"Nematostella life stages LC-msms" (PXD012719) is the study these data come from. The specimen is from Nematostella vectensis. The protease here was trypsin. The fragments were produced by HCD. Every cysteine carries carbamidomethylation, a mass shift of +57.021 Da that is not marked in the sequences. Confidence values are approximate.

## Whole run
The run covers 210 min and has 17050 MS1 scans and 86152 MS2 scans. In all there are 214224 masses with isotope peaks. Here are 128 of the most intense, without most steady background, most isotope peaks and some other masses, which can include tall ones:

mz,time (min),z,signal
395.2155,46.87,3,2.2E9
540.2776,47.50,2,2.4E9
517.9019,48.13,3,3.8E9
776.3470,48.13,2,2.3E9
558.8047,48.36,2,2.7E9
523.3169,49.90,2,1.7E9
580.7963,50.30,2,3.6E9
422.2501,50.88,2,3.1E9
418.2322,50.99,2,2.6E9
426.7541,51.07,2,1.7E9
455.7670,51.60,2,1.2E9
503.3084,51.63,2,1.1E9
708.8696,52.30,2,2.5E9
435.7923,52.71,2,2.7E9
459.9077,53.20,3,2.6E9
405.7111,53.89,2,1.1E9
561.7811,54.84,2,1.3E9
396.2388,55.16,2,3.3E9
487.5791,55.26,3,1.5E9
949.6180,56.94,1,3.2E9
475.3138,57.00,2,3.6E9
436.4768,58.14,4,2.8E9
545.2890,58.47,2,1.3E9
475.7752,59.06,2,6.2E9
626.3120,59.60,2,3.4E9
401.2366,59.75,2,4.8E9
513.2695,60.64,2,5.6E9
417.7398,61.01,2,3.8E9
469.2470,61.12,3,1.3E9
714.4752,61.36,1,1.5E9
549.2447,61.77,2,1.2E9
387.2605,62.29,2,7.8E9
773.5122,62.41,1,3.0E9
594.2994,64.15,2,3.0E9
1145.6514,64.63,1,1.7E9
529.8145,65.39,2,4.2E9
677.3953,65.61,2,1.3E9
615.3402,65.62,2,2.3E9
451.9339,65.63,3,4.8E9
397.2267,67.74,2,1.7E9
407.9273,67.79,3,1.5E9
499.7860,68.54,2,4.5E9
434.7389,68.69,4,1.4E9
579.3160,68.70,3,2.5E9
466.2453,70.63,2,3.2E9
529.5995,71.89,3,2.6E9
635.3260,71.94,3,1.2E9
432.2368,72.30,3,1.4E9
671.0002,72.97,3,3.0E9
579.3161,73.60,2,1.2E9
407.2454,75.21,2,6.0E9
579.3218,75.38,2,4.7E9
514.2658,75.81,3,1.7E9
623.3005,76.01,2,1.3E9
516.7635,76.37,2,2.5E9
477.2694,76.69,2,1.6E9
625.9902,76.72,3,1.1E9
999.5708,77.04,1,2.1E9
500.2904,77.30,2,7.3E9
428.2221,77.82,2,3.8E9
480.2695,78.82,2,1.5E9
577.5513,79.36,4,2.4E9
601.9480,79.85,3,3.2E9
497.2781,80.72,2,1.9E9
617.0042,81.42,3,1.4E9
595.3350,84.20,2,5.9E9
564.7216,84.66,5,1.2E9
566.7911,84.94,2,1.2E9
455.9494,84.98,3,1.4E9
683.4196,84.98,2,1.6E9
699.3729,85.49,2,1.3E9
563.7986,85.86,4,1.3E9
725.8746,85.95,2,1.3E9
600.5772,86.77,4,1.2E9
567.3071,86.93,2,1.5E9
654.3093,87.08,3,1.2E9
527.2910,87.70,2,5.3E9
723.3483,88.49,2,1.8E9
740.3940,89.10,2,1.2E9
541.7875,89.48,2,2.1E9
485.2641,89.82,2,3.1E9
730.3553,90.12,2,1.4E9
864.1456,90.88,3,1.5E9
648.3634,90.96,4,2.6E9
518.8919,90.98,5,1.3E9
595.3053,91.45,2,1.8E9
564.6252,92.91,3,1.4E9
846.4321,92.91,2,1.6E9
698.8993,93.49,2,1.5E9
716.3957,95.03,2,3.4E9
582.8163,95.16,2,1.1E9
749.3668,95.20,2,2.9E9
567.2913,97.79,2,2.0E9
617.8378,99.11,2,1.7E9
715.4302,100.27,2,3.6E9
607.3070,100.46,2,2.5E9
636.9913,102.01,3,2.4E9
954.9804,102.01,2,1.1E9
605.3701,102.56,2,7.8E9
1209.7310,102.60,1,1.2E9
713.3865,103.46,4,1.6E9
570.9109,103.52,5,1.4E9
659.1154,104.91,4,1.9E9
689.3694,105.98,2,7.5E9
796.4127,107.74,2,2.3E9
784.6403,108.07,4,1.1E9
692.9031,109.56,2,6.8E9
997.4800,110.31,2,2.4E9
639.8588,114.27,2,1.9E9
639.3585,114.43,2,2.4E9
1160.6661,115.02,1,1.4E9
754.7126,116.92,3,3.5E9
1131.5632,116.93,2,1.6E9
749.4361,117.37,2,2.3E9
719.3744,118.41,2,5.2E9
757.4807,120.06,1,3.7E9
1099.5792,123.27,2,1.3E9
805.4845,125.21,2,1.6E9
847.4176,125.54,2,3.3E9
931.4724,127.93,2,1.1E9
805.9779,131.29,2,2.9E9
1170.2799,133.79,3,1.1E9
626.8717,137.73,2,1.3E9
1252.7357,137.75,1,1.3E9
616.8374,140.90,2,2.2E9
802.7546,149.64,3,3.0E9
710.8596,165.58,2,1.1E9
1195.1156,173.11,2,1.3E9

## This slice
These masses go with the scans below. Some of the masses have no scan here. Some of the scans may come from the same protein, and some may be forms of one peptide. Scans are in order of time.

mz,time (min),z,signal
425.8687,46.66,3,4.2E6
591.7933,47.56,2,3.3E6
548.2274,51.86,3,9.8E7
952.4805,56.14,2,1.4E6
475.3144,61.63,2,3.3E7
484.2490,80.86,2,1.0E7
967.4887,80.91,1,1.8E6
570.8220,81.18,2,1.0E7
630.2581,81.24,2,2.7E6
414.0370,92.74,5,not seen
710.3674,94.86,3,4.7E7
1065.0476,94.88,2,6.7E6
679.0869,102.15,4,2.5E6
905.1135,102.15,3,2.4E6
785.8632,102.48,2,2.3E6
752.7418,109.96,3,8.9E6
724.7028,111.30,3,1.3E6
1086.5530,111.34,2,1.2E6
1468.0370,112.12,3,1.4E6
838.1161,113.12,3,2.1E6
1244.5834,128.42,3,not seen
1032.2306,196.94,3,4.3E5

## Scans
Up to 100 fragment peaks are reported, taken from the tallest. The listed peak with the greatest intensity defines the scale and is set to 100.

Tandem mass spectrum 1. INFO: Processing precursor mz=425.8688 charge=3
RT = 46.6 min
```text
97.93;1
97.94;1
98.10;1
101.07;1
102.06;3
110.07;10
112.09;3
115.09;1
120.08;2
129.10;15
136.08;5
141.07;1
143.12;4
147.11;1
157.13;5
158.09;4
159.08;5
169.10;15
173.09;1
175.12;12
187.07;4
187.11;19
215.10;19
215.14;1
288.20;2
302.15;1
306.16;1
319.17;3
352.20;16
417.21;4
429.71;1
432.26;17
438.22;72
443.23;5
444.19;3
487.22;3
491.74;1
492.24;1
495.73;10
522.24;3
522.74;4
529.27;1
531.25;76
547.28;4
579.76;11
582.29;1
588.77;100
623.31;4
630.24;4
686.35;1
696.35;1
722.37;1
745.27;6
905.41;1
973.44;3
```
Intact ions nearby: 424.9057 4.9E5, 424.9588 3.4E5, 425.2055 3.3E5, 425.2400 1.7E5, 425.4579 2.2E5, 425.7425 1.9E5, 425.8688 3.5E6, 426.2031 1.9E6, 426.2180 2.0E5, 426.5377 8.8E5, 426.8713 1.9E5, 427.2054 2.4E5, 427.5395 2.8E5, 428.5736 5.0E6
Assignment: VDADGDRDLGSR
Match confidence: confident, 99%
Peaks accounted for:
175.12: y1
319.17: y3
432.26: y4
547.28: y5
352.20: y6^2
438.22: y8^2
495.73: y9^2
531.25: y10^2
588.77: y11^2
215.10: b2
158.09: y1-NH3
302.15: y3-NH3
686.35: y6-NH3
429.71: y8-NH3^2
487.22: y9-NH3^2
522.24: y10-H2O^2
522.74: y10-NH3^2
579.76: y11-H2O^2
187.11: a2
159.08: internal-DA-CO
187.07: internal-DA
444.19: internal-DGDR
112.09: Imm-R-NH3

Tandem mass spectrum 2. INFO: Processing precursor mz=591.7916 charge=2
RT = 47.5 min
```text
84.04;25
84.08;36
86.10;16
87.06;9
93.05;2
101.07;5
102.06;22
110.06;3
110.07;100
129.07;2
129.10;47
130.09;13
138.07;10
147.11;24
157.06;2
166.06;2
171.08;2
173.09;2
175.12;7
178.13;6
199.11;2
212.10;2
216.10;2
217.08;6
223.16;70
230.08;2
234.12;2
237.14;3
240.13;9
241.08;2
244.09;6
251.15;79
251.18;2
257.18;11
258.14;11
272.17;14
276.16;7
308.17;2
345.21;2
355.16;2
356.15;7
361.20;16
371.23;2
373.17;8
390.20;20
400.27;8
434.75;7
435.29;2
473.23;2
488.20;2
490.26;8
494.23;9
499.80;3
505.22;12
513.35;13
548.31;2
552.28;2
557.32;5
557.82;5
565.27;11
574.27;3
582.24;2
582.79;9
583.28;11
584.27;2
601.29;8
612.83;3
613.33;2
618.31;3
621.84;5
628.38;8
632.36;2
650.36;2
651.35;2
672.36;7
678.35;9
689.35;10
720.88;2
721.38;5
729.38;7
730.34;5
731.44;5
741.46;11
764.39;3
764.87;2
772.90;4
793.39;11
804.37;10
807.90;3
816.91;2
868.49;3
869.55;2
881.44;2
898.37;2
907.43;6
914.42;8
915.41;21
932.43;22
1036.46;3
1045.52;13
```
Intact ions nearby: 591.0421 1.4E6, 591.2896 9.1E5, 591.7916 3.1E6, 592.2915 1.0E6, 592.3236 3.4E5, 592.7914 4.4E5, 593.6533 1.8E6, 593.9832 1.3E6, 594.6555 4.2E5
Assignment: HLQDAIDNEK
Match confidence: confident, 99%
Peaks accounted for:
147.11: y1
276.16: y2
390.20: y3
505.22: y4
618.31: y5
689.35: y6
804.37: y7
932.43: y8
1045.52: y9
251.15: b2
494.23: b4
565.27: b5
678.35: b6
793.39: b7
907.43: b8
1036.46: b9
129.10: y1-H2O
130.09: y1-NH3
258.14: y2-H2O
373.17: y3-NH3
488.20: y4-NH3
914.42: y8-H2O
915.41: y8-NH3
361.20: b3-H2O
223.16: a2
650.36: a6
582.79: prec-H2O^2
583.28: prec-NH3^2
216.10: internal-QD-CO
230.08: internal-DN
244.09: internal-QD
84.04: Imm-E-H2O
84.08: Imm-K-NH3
86.10: Imm-L/I
87.06: Imm-N
101.07: Imm-Q
102.06: Imm-E
110.07: Imm-H

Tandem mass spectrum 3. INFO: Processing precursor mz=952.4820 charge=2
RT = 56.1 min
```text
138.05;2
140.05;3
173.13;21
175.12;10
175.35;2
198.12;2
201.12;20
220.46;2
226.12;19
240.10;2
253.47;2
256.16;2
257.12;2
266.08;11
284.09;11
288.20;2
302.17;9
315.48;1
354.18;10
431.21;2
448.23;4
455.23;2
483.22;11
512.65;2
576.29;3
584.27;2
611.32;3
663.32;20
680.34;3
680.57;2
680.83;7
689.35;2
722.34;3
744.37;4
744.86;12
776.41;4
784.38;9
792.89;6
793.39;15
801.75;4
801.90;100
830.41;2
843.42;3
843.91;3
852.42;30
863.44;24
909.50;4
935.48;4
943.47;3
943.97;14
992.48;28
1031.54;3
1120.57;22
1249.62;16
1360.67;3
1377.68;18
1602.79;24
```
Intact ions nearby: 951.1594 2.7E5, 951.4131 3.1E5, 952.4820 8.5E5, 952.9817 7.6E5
Assignment: SITPQQEKESISQCIR
Match confidence: confident, 99%
Peaks accounted for:
175.12: y1
288.20: y2
448.23: y3
576.29: y4
663.32: y5
776.41: y6
863.44: y7
992.48: y8
1120.57: y9
1249.62: y10
1377.68: y11
689.35: y11^2
1602.79: y13
801.90: y13^2
852.42: y14^2
201.12: b2
302.17: b3
784.38: b7
431.21: y3-NH3
680.34: y11-H2O^2
680.83: y11-NH3^2
744.37: y12-H2O^2
744.86: y12-NH3^2
792.89: y13-H2O^2
793.39: y13-NH3^2
843.42: y14-H2O^2
843.91: y14-NH3^2
173.13: a2
943.47: prec-H2O^2
943.97: prec-NH3^2
198.12: internal-PQ-CO
226.12: internal-PQ
257.12: internal-QQ
354.18: internal-PQQ
455.23: internal-TPQQ
483.22: internal-PQQE
611.32: internal-PQQEK

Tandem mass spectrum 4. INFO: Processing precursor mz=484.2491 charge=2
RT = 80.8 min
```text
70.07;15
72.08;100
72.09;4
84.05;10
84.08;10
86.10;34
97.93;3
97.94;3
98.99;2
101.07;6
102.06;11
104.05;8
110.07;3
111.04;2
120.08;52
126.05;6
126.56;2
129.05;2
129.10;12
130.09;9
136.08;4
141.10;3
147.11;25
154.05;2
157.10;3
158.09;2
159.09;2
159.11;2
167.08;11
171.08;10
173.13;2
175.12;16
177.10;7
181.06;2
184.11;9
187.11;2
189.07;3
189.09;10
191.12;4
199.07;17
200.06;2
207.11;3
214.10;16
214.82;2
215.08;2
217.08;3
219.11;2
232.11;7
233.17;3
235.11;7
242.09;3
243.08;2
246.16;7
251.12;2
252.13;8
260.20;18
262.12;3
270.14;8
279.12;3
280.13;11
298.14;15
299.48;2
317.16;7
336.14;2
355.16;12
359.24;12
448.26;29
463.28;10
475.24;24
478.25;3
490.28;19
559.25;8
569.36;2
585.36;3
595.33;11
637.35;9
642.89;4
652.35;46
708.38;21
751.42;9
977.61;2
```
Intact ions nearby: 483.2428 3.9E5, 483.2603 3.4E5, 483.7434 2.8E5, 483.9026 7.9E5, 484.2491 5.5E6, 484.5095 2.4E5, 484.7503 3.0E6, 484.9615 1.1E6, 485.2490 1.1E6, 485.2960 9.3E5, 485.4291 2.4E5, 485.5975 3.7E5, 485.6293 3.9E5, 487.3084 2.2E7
Assignment: ESVGFGMLK
Match confidence: confident, 99%
Peaks accounted for:
147.11: y1
260.20: y2
448.26: y4
595.33: y5
652.35: y6
751.42: y7
217.08: b2
129.10: y1-H2O
130.09: y1-NH3
199.07: b2-H2O
298.14: b3-H2O
355.16: b4-H2O
559.25: b6-H2O
102.06: a1
189.09: a2
475.24: prec-H2O^2
157.10: internal-VG
159.11: internal-SV-CO
187.11: internal-SV
189.07: internal-GM
262.12: internal-GFG
336.14: internal-FGM
72.08: Imm-V
84.05: Imm-E-H2O
84.08: Imm-K-NH3
86.10: Imm-L/I
104.05: Imm-M
120.08: Imm-F

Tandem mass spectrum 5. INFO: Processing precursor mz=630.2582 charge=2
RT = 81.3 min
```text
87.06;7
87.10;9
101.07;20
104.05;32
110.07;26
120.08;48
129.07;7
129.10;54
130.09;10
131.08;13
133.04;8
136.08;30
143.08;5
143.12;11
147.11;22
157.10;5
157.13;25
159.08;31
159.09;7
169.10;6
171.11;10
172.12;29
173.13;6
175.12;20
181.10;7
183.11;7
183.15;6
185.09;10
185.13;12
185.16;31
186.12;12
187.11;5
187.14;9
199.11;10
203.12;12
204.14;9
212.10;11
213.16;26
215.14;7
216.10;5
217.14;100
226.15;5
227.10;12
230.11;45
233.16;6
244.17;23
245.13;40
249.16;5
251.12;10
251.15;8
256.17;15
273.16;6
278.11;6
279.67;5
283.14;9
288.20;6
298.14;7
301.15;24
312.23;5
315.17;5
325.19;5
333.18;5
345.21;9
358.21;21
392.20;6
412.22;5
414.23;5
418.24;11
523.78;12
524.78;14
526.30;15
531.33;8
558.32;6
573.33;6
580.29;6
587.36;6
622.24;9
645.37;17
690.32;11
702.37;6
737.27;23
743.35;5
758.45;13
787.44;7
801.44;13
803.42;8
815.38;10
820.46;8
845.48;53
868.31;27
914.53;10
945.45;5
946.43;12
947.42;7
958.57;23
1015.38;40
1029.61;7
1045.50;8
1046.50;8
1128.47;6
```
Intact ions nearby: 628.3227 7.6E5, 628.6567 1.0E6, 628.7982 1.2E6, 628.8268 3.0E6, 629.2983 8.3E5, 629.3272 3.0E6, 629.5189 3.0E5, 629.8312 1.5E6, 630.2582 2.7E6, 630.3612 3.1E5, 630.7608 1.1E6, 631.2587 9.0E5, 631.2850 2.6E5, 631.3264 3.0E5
Assignment: MLFMDCEEGK
Match confidence: confident, 99%
Peaks accounted for:
147.11: y1
204.14: y2
333.18: y3
622.24: y5
737.27: y6
868.31: y7
1015.38: y8
1128.47: y9
245.13: b2
392.20: b3
129.10: y1-H2O
130.09: y1-NH3
186.12: y2-H2O
187.11: y2-NH3
315.17: y3-H2O
217.14: a2
104.05: Imm-M
120.08: Imm-F
133.04: Imm-C(cam)

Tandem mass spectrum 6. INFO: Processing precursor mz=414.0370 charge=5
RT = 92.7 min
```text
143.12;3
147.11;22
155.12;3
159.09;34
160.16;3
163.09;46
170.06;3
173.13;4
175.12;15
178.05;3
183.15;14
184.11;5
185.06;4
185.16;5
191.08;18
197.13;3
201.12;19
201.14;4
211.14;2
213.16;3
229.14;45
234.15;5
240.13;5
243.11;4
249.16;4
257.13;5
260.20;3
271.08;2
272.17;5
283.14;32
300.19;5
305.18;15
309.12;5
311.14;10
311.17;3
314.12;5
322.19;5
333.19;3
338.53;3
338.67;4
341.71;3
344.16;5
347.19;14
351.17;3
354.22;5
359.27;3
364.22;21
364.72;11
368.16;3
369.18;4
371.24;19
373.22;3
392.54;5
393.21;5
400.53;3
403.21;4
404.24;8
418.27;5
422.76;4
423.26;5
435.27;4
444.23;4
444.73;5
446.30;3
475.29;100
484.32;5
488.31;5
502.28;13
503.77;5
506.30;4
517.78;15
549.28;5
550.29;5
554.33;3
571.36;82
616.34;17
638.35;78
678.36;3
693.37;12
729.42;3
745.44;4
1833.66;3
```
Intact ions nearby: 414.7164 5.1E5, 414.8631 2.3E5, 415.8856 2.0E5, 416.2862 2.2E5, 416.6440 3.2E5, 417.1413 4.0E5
Assignment: KVEQAHIIDWVEKEVIK isolated at M+2
Match confidence: confident, 99%
Peaks accounted for:
147.11: y1
260.20: y2
359.27: y3
488.31: y4
745.44: y6
373.22: y6^2
422.76: y7^2
693.37: b6
347.19: b6^2
517.78: b9^2
300.19: y5-NH3^2
364.22: y6-H2O^2
364.72: y6-NH3^2
211.14: b2-NH3
338.67: b6-NH3^2
159.09: Imm-W
423.26: y7^2 iso1

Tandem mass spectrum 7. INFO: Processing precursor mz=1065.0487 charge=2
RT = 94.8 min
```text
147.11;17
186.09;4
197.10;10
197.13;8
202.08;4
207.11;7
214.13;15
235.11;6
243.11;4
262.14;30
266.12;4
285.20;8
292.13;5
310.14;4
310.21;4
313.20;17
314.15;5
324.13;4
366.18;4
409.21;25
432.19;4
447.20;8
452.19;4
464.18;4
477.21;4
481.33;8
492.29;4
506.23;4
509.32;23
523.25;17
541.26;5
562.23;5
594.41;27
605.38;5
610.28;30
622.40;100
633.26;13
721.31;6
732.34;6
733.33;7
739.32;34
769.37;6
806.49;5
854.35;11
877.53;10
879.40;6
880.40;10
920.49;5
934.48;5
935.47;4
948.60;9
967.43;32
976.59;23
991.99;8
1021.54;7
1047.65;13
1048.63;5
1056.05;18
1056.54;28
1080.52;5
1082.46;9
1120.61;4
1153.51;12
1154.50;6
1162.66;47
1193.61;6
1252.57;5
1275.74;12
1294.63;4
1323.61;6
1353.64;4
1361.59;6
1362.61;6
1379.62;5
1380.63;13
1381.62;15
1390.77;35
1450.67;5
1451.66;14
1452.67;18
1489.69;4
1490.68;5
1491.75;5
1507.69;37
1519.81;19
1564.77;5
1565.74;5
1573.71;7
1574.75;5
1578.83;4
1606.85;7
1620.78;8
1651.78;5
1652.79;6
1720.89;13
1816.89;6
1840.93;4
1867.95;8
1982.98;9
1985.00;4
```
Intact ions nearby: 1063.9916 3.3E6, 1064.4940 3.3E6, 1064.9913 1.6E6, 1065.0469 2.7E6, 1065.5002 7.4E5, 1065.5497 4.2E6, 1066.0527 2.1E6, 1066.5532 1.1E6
Assignment: GRVPVIPSAVADLDESNFDK
Match confidence: confident, 99%
Peaks accounted for:
147.11: y1
262.14: y2
409.21: y3
523.25: y4
610.28: y5
739.32: y6
854.35: y7
967.43: y8
1082.46: y9
1153.51: y10
1252.57: y11
1323.61: y12
1507.69: y14
1620.78: y15
1816.89: y17
214.13: b2
313.20: b3
509.32: b5
622.40: b6
806.49: b8
877.53: b9
976.59: b10
1162.66: b12
1275.74: b13
1390.77: b14
1519.81: b15
1606.85: b16
1720.89: b17
1867.95: b18
934.48: b18^2
1982.98: b19
991.99: b19^2
506.23: y4-NH3
721.31: y6-H2O
1489.69: y14-H2O
1490.68: y14-NH3
197.10: b2-NH3
492.29: b5-NH3
605.38: b6-NH3
285.20: a3
481.33: a5
594.41: a6
948.60: a10
1056.05: prec-H2O^2
1056.54: prec-NH3^2
197.13: internal-VP
202.08: internal-SN
310.21: internal-PVI
464.18: internal-SNFD
541.26: internal-PSAVAD

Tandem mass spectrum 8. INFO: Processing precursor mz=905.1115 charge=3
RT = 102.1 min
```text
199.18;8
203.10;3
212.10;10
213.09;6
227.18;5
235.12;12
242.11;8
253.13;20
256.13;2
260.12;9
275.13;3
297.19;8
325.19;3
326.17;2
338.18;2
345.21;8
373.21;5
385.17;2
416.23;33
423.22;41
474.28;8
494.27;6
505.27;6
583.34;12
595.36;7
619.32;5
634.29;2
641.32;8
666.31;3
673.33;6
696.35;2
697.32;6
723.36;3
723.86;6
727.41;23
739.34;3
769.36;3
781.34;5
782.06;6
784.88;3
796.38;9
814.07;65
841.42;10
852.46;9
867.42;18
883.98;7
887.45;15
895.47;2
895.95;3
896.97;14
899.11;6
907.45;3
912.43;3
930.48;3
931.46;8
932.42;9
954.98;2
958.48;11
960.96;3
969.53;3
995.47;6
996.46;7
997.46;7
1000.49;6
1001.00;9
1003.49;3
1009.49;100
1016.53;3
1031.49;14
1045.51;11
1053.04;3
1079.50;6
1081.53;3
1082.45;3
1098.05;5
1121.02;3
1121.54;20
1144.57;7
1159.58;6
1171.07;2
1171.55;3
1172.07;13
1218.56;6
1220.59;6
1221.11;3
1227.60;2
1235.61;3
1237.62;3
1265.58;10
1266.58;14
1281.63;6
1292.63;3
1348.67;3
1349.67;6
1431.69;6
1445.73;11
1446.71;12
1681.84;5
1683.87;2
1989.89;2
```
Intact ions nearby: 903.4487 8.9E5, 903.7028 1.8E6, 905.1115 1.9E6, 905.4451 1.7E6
Assignment: HHQFFVAPDWPGGIYACPTIPGSR isolated at M+3
Match confidence: confident, 99%
Peaks accounted for:
416.23: y4
727.41: y7
887.45: y8
958.48: y9
1121.54: y10
1348.67: y13
1445.73: y14
723.36: y14^2
275.13: b2
697.32: b5
796.38: b6
867.42: b7
1079.50: b9
1265.58: b10
912.43: b16^2
385.17: b3-H2O
212.10: internal-PGG
242.11: internal-PGS
325.19: internal-PGGI
723.86: y14^2 iso1
1266.58: b10 iso1
1349.67: y13 iso1

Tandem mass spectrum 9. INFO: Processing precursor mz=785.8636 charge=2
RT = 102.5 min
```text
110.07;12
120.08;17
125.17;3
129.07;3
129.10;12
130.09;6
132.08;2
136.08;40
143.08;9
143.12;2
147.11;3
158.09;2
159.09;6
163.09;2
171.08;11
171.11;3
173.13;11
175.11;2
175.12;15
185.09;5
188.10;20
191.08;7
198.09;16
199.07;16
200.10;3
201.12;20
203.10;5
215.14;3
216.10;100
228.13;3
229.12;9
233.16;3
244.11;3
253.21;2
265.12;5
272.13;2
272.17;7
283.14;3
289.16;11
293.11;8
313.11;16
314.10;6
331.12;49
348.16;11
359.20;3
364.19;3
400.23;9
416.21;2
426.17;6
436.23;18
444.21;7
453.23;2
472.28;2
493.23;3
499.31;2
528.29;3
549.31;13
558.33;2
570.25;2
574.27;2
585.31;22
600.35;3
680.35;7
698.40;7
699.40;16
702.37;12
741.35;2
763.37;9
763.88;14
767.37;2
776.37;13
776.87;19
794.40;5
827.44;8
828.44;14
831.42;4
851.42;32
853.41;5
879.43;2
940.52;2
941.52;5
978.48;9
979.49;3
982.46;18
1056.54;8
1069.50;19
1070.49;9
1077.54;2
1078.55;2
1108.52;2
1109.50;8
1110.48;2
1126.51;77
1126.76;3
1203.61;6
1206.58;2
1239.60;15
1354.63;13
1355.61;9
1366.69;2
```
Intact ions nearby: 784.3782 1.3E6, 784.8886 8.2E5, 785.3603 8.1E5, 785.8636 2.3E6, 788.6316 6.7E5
Assignment: NTDIGSMGNMLFNR isolated at M+1
Match confidence: leaning, 65%
Alternatives: NTN(+0.98)IGSMGNMLFNR isolated at M+1 (doubtful, 25%)
Peaks accounted for, taking the likeliest candidate:
175.12: y1
289.16: y2
436.23: y3
549.31: y4
680.35: y5
794.40: y6
851.42: y7
982.46: y8
1069.50: y9
1126.51: y10
1239.60: y11
1354.63: y12
216.10: b2
331.12: b3
444.21: b4
158.09: y1-NH3
272.13: y2-NH3
198.09: b2-H2O
199.07: b2-NH3
313.11: b3-H2O
314.10: b3-NH3
570.25: b6-H2O
188.10: a2
416.21: a4
143.12: internal-IG-CO
171.11: internal-IG
201.12: internal-DI-CO
229.12: internal-DI
120.08: Imm-F

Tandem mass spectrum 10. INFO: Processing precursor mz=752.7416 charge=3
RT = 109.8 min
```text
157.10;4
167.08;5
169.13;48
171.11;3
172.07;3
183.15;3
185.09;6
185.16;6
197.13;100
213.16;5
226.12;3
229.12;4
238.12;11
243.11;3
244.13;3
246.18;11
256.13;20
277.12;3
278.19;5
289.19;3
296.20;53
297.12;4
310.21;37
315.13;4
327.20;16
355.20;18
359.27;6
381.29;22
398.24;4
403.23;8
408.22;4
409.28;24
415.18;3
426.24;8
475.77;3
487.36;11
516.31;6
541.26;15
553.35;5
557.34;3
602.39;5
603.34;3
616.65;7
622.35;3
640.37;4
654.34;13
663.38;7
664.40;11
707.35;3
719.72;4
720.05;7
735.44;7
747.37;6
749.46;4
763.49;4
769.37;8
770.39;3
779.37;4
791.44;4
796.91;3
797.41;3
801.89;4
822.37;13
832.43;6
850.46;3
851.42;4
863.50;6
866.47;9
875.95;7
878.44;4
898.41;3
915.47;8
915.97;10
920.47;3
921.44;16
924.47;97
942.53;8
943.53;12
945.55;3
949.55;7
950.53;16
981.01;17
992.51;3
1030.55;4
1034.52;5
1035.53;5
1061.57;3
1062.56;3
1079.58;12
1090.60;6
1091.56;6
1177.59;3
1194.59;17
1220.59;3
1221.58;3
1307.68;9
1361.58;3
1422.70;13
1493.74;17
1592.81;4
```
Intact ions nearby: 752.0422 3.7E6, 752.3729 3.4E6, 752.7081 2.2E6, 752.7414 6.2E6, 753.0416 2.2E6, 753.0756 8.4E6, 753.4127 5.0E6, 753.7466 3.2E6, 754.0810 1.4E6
Assignment: VPVIPSAVADLDESNFDKIVK
Match confidence: confident, 99%
Peaks accounted for:
246.18: y2
359.27: y3
487.36: y4
602.39: y5
749.46: y6
863.50: y7
950.53: y8
475.77: y8^2
1079.58: y9
1194.59: y10
1307.68: y11
654.34: y11^2
1422.70: y12
1493.74: y13
747.37: y13^2
1592.81: y14
796.91: y14^2
832.43: y15^2
875.95: y16^2
924.47: y17^2
981.01: y18^2
1030.55: y19^2
719.72: y20^3
197.13: b2
296.20: b3
409.28: b4
664.40: b7
1061.57: y9-H2O
1062.56: y9-NH3
915.47: y17-H2O^2
915.97: y17-NH3^2
278.19: b3-H2O
169.13: a2
381.29: a4
157.10: internal-PS-CO
167.08: internal-PS-H2O
171.11: internal-AV
185.09: internal-PS
185.16: internal-VI-CO
213.16: internal-VI
229.12: internal-DL
238.12: internal-PSA-H2O
244.13: internal-DK
256.13: internal-PSA
310.21: internal-PVI
355.20: internal-PSAV
415.18: internal-ADLD
426.24: internal-PSAVA
541.26: internal-PSAVAD
720.05: y20^3 iso1
797.41: y14^2 iso1

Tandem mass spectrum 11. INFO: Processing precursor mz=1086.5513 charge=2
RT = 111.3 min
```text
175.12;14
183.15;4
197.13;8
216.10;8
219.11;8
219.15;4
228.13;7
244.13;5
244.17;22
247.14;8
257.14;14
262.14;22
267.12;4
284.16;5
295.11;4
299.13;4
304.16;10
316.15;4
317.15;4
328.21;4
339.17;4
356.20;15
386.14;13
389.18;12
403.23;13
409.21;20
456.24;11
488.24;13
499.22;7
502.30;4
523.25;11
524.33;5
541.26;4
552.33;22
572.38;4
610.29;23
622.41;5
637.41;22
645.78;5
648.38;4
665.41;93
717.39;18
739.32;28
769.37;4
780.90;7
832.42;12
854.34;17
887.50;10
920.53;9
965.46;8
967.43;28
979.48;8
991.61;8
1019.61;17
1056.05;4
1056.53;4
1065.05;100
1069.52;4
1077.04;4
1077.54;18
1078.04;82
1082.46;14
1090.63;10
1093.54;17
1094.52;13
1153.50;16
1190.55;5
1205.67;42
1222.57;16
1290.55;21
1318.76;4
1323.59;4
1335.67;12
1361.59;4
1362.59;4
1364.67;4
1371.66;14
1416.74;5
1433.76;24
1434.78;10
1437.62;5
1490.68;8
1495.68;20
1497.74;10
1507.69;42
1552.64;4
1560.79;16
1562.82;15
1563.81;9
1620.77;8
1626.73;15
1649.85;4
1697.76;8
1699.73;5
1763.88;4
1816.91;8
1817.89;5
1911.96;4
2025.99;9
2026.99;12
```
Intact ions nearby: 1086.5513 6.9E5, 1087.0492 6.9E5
Against scan 7, the neutral mass is about 43.01 Da heavier. Shared peaks include scan 7's y7, y8, y9, y10, y12, y14, y15 and y17. Moved by the same mass: that scan's b2 to 257.14, b3 to 356.20, b5 to 552.33, b6 to 665.41, b9 to 920.53.
Assignment: (+43.01)-GRVPVIPSAVADLDESNFDK
Match confidence: leaning, 80%
Peaks accounted for:
262.14: y2
409.21: y3
523.25: y4
610.29: y5
739.32: y6
854.34: y7
967.43: y8
1082.46: y9
1153.50: y10
1323.59: y12
1507.69: y14
1620.77: y15
1816.91: y17
257.14: b2
356.20: b3
552.33: b5
665.41: b6
920.53: b9
1019.61: b10
1090.63: b11
1205.67: b12
1318.76: b13
1433.76: b14
717.39: b14^2
1562.82: b15
1649.85: b16
1763.88: b17
2025.99: b19
244.13: y2-H2O
1490.68: y14-NH3
339.17: b3-NH3
648.38: b6-NH3
1416.74: b14-NH3
328.21: a3
524.33: a5
637.41: a6
991.61: a10
1077.54: prec-H2O^2
1078.04: prec-NH3^2
197.13: internal-VP
541.26: internal-PSAVAD
2026.99: b19 iso1

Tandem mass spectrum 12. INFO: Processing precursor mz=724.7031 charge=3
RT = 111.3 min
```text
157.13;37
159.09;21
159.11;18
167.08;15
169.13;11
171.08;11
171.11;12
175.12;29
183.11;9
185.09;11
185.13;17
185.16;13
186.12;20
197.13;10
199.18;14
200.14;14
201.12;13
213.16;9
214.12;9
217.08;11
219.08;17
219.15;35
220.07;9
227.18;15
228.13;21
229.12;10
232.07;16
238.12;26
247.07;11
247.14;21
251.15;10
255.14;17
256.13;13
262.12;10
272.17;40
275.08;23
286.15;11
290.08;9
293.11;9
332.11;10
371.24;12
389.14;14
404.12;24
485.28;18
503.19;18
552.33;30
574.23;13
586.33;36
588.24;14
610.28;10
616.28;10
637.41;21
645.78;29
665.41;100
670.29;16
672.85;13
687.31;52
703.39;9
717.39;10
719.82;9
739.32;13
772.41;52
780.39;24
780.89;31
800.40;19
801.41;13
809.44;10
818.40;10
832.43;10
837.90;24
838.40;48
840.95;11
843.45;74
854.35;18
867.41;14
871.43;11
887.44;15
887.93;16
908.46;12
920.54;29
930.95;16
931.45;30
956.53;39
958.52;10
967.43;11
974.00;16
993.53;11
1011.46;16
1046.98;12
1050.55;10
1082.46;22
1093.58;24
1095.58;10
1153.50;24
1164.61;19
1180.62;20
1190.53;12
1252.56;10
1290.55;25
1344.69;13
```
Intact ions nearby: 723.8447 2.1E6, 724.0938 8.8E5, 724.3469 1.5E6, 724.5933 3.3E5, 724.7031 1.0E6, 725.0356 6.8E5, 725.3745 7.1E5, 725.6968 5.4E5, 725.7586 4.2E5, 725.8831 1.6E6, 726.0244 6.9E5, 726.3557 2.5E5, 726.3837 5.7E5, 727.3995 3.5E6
Assignment: unknown

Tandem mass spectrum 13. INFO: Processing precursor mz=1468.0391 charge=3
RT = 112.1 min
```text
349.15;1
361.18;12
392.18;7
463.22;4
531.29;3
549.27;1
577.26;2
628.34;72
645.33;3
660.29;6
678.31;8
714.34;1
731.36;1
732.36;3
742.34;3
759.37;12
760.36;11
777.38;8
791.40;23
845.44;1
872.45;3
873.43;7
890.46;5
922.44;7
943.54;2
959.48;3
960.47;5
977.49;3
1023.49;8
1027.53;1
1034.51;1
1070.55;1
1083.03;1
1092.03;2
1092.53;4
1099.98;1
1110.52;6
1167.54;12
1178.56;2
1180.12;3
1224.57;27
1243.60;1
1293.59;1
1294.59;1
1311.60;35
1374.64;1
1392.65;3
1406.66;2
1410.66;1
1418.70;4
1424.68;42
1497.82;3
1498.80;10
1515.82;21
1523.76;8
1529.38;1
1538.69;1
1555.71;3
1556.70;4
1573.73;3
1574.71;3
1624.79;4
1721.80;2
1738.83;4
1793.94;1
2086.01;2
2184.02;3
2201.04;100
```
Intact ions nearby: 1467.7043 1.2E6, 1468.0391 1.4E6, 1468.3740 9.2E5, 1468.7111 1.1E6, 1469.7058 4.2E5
Assignment: unassigned

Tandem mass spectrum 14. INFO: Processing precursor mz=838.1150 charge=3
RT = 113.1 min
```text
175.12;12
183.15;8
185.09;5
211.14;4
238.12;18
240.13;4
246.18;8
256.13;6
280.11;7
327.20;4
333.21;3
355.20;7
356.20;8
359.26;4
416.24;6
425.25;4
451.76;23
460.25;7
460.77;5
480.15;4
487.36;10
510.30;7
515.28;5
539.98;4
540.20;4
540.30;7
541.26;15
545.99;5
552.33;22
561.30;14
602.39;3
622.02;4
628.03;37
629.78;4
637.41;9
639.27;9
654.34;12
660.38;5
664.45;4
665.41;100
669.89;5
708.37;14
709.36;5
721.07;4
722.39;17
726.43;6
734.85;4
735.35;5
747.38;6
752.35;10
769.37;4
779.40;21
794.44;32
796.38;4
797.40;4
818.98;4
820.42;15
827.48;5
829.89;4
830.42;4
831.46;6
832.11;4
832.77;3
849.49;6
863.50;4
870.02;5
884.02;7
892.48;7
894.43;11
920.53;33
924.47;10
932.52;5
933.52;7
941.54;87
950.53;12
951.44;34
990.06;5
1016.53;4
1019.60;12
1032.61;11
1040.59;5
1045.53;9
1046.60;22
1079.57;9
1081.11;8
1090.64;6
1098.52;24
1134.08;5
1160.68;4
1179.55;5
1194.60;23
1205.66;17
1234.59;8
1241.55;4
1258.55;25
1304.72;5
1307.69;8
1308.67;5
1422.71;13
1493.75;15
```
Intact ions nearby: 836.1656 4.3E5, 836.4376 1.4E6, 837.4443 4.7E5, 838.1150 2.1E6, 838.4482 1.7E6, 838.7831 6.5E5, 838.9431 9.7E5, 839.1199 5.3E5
Assignment: (+43.01)-GRVPVIPSAVADLDESNFDKIVK
Match confidence: tentative, 50%
Peaks accounted for:
246.18: y2
359.26: y3
487.36: y4
602.39: y5
863.50: y7
950.53: y8
1079.57: y9
1194.60: y10
1307.69: y11
654.34: y11^2
1422.71: y12
1493.75: y13
747.38: y13^2
924.47: y17^2
356.20: b3
552.33: b5
665.41: b6
333.21: b6^2
849.49: b8
425.25: b8^2
920.53: b9
460.77: b9^2
1019.60: b10
510.30: b10^2
1090.64: b11
1205.66: b12
1134.08: b21^2
932.52: y8-H2O
416.24: b8-H2O^2
451.76: b9-H2O^2
637.41: a6
832.11: prec-H2O^3
238.12: internal-PSA-H2O
256.13: internal-PSA
355.20: internal-PSAV
541.26: internal-PSAVAD

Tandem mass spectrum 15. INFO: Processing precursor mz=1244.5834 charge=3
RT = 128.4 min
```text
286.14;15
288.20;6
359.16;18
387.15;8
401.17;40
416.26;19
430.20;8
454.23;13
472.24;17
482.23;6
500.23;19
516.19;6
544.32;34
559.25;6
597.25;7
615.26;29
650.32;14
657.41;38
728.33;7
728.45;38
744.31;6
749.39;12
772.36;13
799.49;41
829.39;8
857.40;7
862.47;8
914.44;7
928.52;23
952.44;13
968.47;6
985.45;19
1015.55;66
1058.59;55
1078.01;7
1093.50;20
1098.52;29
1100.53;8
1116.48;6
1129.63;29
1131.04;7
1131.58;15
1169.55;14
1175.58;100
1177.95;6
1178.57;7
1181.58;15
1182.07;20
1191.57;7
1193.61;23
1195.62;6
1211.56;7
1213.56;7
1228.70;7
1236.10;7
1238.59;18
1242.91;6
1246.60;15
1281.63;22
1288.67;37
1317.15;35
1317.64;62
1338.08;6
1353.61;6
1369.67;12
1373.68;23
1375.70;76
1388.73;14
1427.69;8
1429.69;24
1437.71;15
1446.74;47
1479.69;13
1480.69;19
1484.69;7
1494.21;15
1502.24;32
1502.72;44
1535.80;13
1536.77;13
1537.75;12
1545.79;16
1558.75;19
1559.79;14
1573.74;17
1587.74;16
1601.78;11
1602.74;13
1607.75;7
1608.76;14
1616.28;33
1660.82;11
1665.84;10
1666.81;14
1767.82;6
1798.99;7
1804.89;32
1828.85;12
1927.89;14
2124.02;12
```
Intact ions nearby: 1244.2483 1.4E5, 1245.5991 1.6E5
Assignment: VPFNAENPVSCWEEKDYEFCVAPVLVCTEIK isolated at M+2
Match confidence: fairly confident, 90%
Peaks accounted for:
650.32: y5
749.39: y6
862.47: y7
1058.59: y9
1129.63: y10
1228.70: y11
1388.73: y12
1535.80: y13
914.44: y15^2
1100.53: y18^2
1479.69: y24^2
772.36: b7
968.47: b9

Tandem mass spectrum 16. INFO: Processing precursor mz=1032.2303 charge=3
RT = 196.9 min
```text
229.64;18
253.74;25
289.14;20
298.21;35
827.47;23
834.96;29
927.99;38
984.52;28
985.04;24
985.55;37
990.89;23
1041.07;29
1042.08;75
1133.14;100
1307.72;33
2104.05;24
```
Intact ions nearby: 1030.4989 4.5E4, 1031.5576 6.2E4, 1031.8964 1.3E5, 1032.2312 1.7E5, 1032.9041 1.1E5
Assignment: ELHPNQRHVTRIHLHTLAFQAMLTTK isolated at M+2
Match confidence: tentative, 50%
Peaks accounted for:
1041.07: y18^2
985.55: b16^2
1042.08: b17^2

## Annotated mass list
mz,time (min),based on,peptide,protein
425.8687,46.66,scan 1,VDADGDRDLGSR,protein disulfide-isomerase (A7RMG9)
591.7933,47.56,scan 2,HLQDAIDNEK,ATP synthase subunit b (A7RXX3)
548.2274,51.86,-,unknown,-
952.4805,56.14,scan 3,SITPQQEKESISQCIR,ATP synthase subunit b (A7RXX3)
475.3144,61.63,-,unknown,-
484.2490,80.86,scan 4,ESVGFGMLK,Roadblock/LAMTOR2 domain-containing protein (A7SDX4)
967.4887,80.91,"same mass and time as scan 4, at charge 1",ESVGFGMLK,Roadblock/LAMTOR2 domain-containing protein (A7SDX4)
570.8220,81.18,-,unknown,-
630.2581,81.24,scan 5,MLFMDCEEGK,Roadblock/LAMTOR2 domain-containing protein (A7SDX4)
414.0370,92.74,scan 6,KVEQAHIIDWVEKEVIK isolated at M+2,ATP synthase subunit b (A7RXX3)
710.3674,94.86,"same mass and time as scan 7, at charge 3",GRVPVIPSAVADLDESNFDK,protein disulfide-isomerase (A7RMG9)
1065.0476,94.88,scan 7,GRVPVIPSAVADLDESNFDK,protein disulfide-isomerase (A7RMG9)
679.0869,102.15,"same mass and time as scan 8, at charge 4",HHQFFVAPDWPGGIYACPTIPGSR isolated at M+3,sphinganine-1-phosphate aldolase (A7RKY4)
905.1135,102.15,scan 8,HHQFFVAPDWPGGIYACPTIPGSR isolated at M+3,sphinganine-1-phosphate aldolase (A7RKY4)
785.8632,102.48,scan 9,NTDIGSMGNMLFNR isolated at M+1 (uncertain),-
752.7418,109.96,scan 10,VPVIPSAVADLDESNFDKIVK,protein disulfide-isomerase (A7RMG9)
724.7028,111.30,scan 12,unknown,-
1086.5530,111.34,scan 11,(+43.01)-GRVPVIPSAVADLDESNFDK (uncertain),"protein disulfide-isomerase (A7RMG9), if the peptide is right"
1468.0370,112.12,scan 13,unknown,-
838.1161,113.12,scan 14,(+43.01)-GRVPVIPSAVADLDESNFDKIVK (only a guess),"protein disulfide-isomerase (A7RMG9), if the peptide is right"
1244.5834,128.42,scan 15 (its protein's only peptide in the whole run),VPFNAENPVSCWEEKDYEFCVAPVLVCTEIK isolated at M+2,ADP-dependent glucokinase (A7SLP2) (rests on one peptide)
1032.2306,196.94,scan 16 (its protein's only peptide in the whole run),ELHPNQRHVTRIHLHTLAFQAMLTTK isolated at M+2 (uncertain),"ADP-dependent glucokinase (A7SLP2), if the peptide is right (rests on one peptide)"

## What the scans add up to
- Scans 1, 7 and 10: 3 peptides of protein disulfide-isomerase (NEMVEDRAFT_v1g239368, A7RMG9). These scans cover residues 79-90 and 133-155 of its 363 residues. Scans 11 and 14 may belong here too.
- Scans 2, 3 and 6: 3 peptides of ATP synthase subunit b (NEMVEDRAFT_v1g203782, A7RXX3). These scans cover residues 137-146 and 201-233 of its 240 residues.
- Scans 4 and 5: 2 peptides of Roadblock/LAMTOR2 domain-containing protein (NEMVEDRAFT_v1g233061, A7SDX4). These scans cover residues 71-80 and 97-105 of its 125 residues.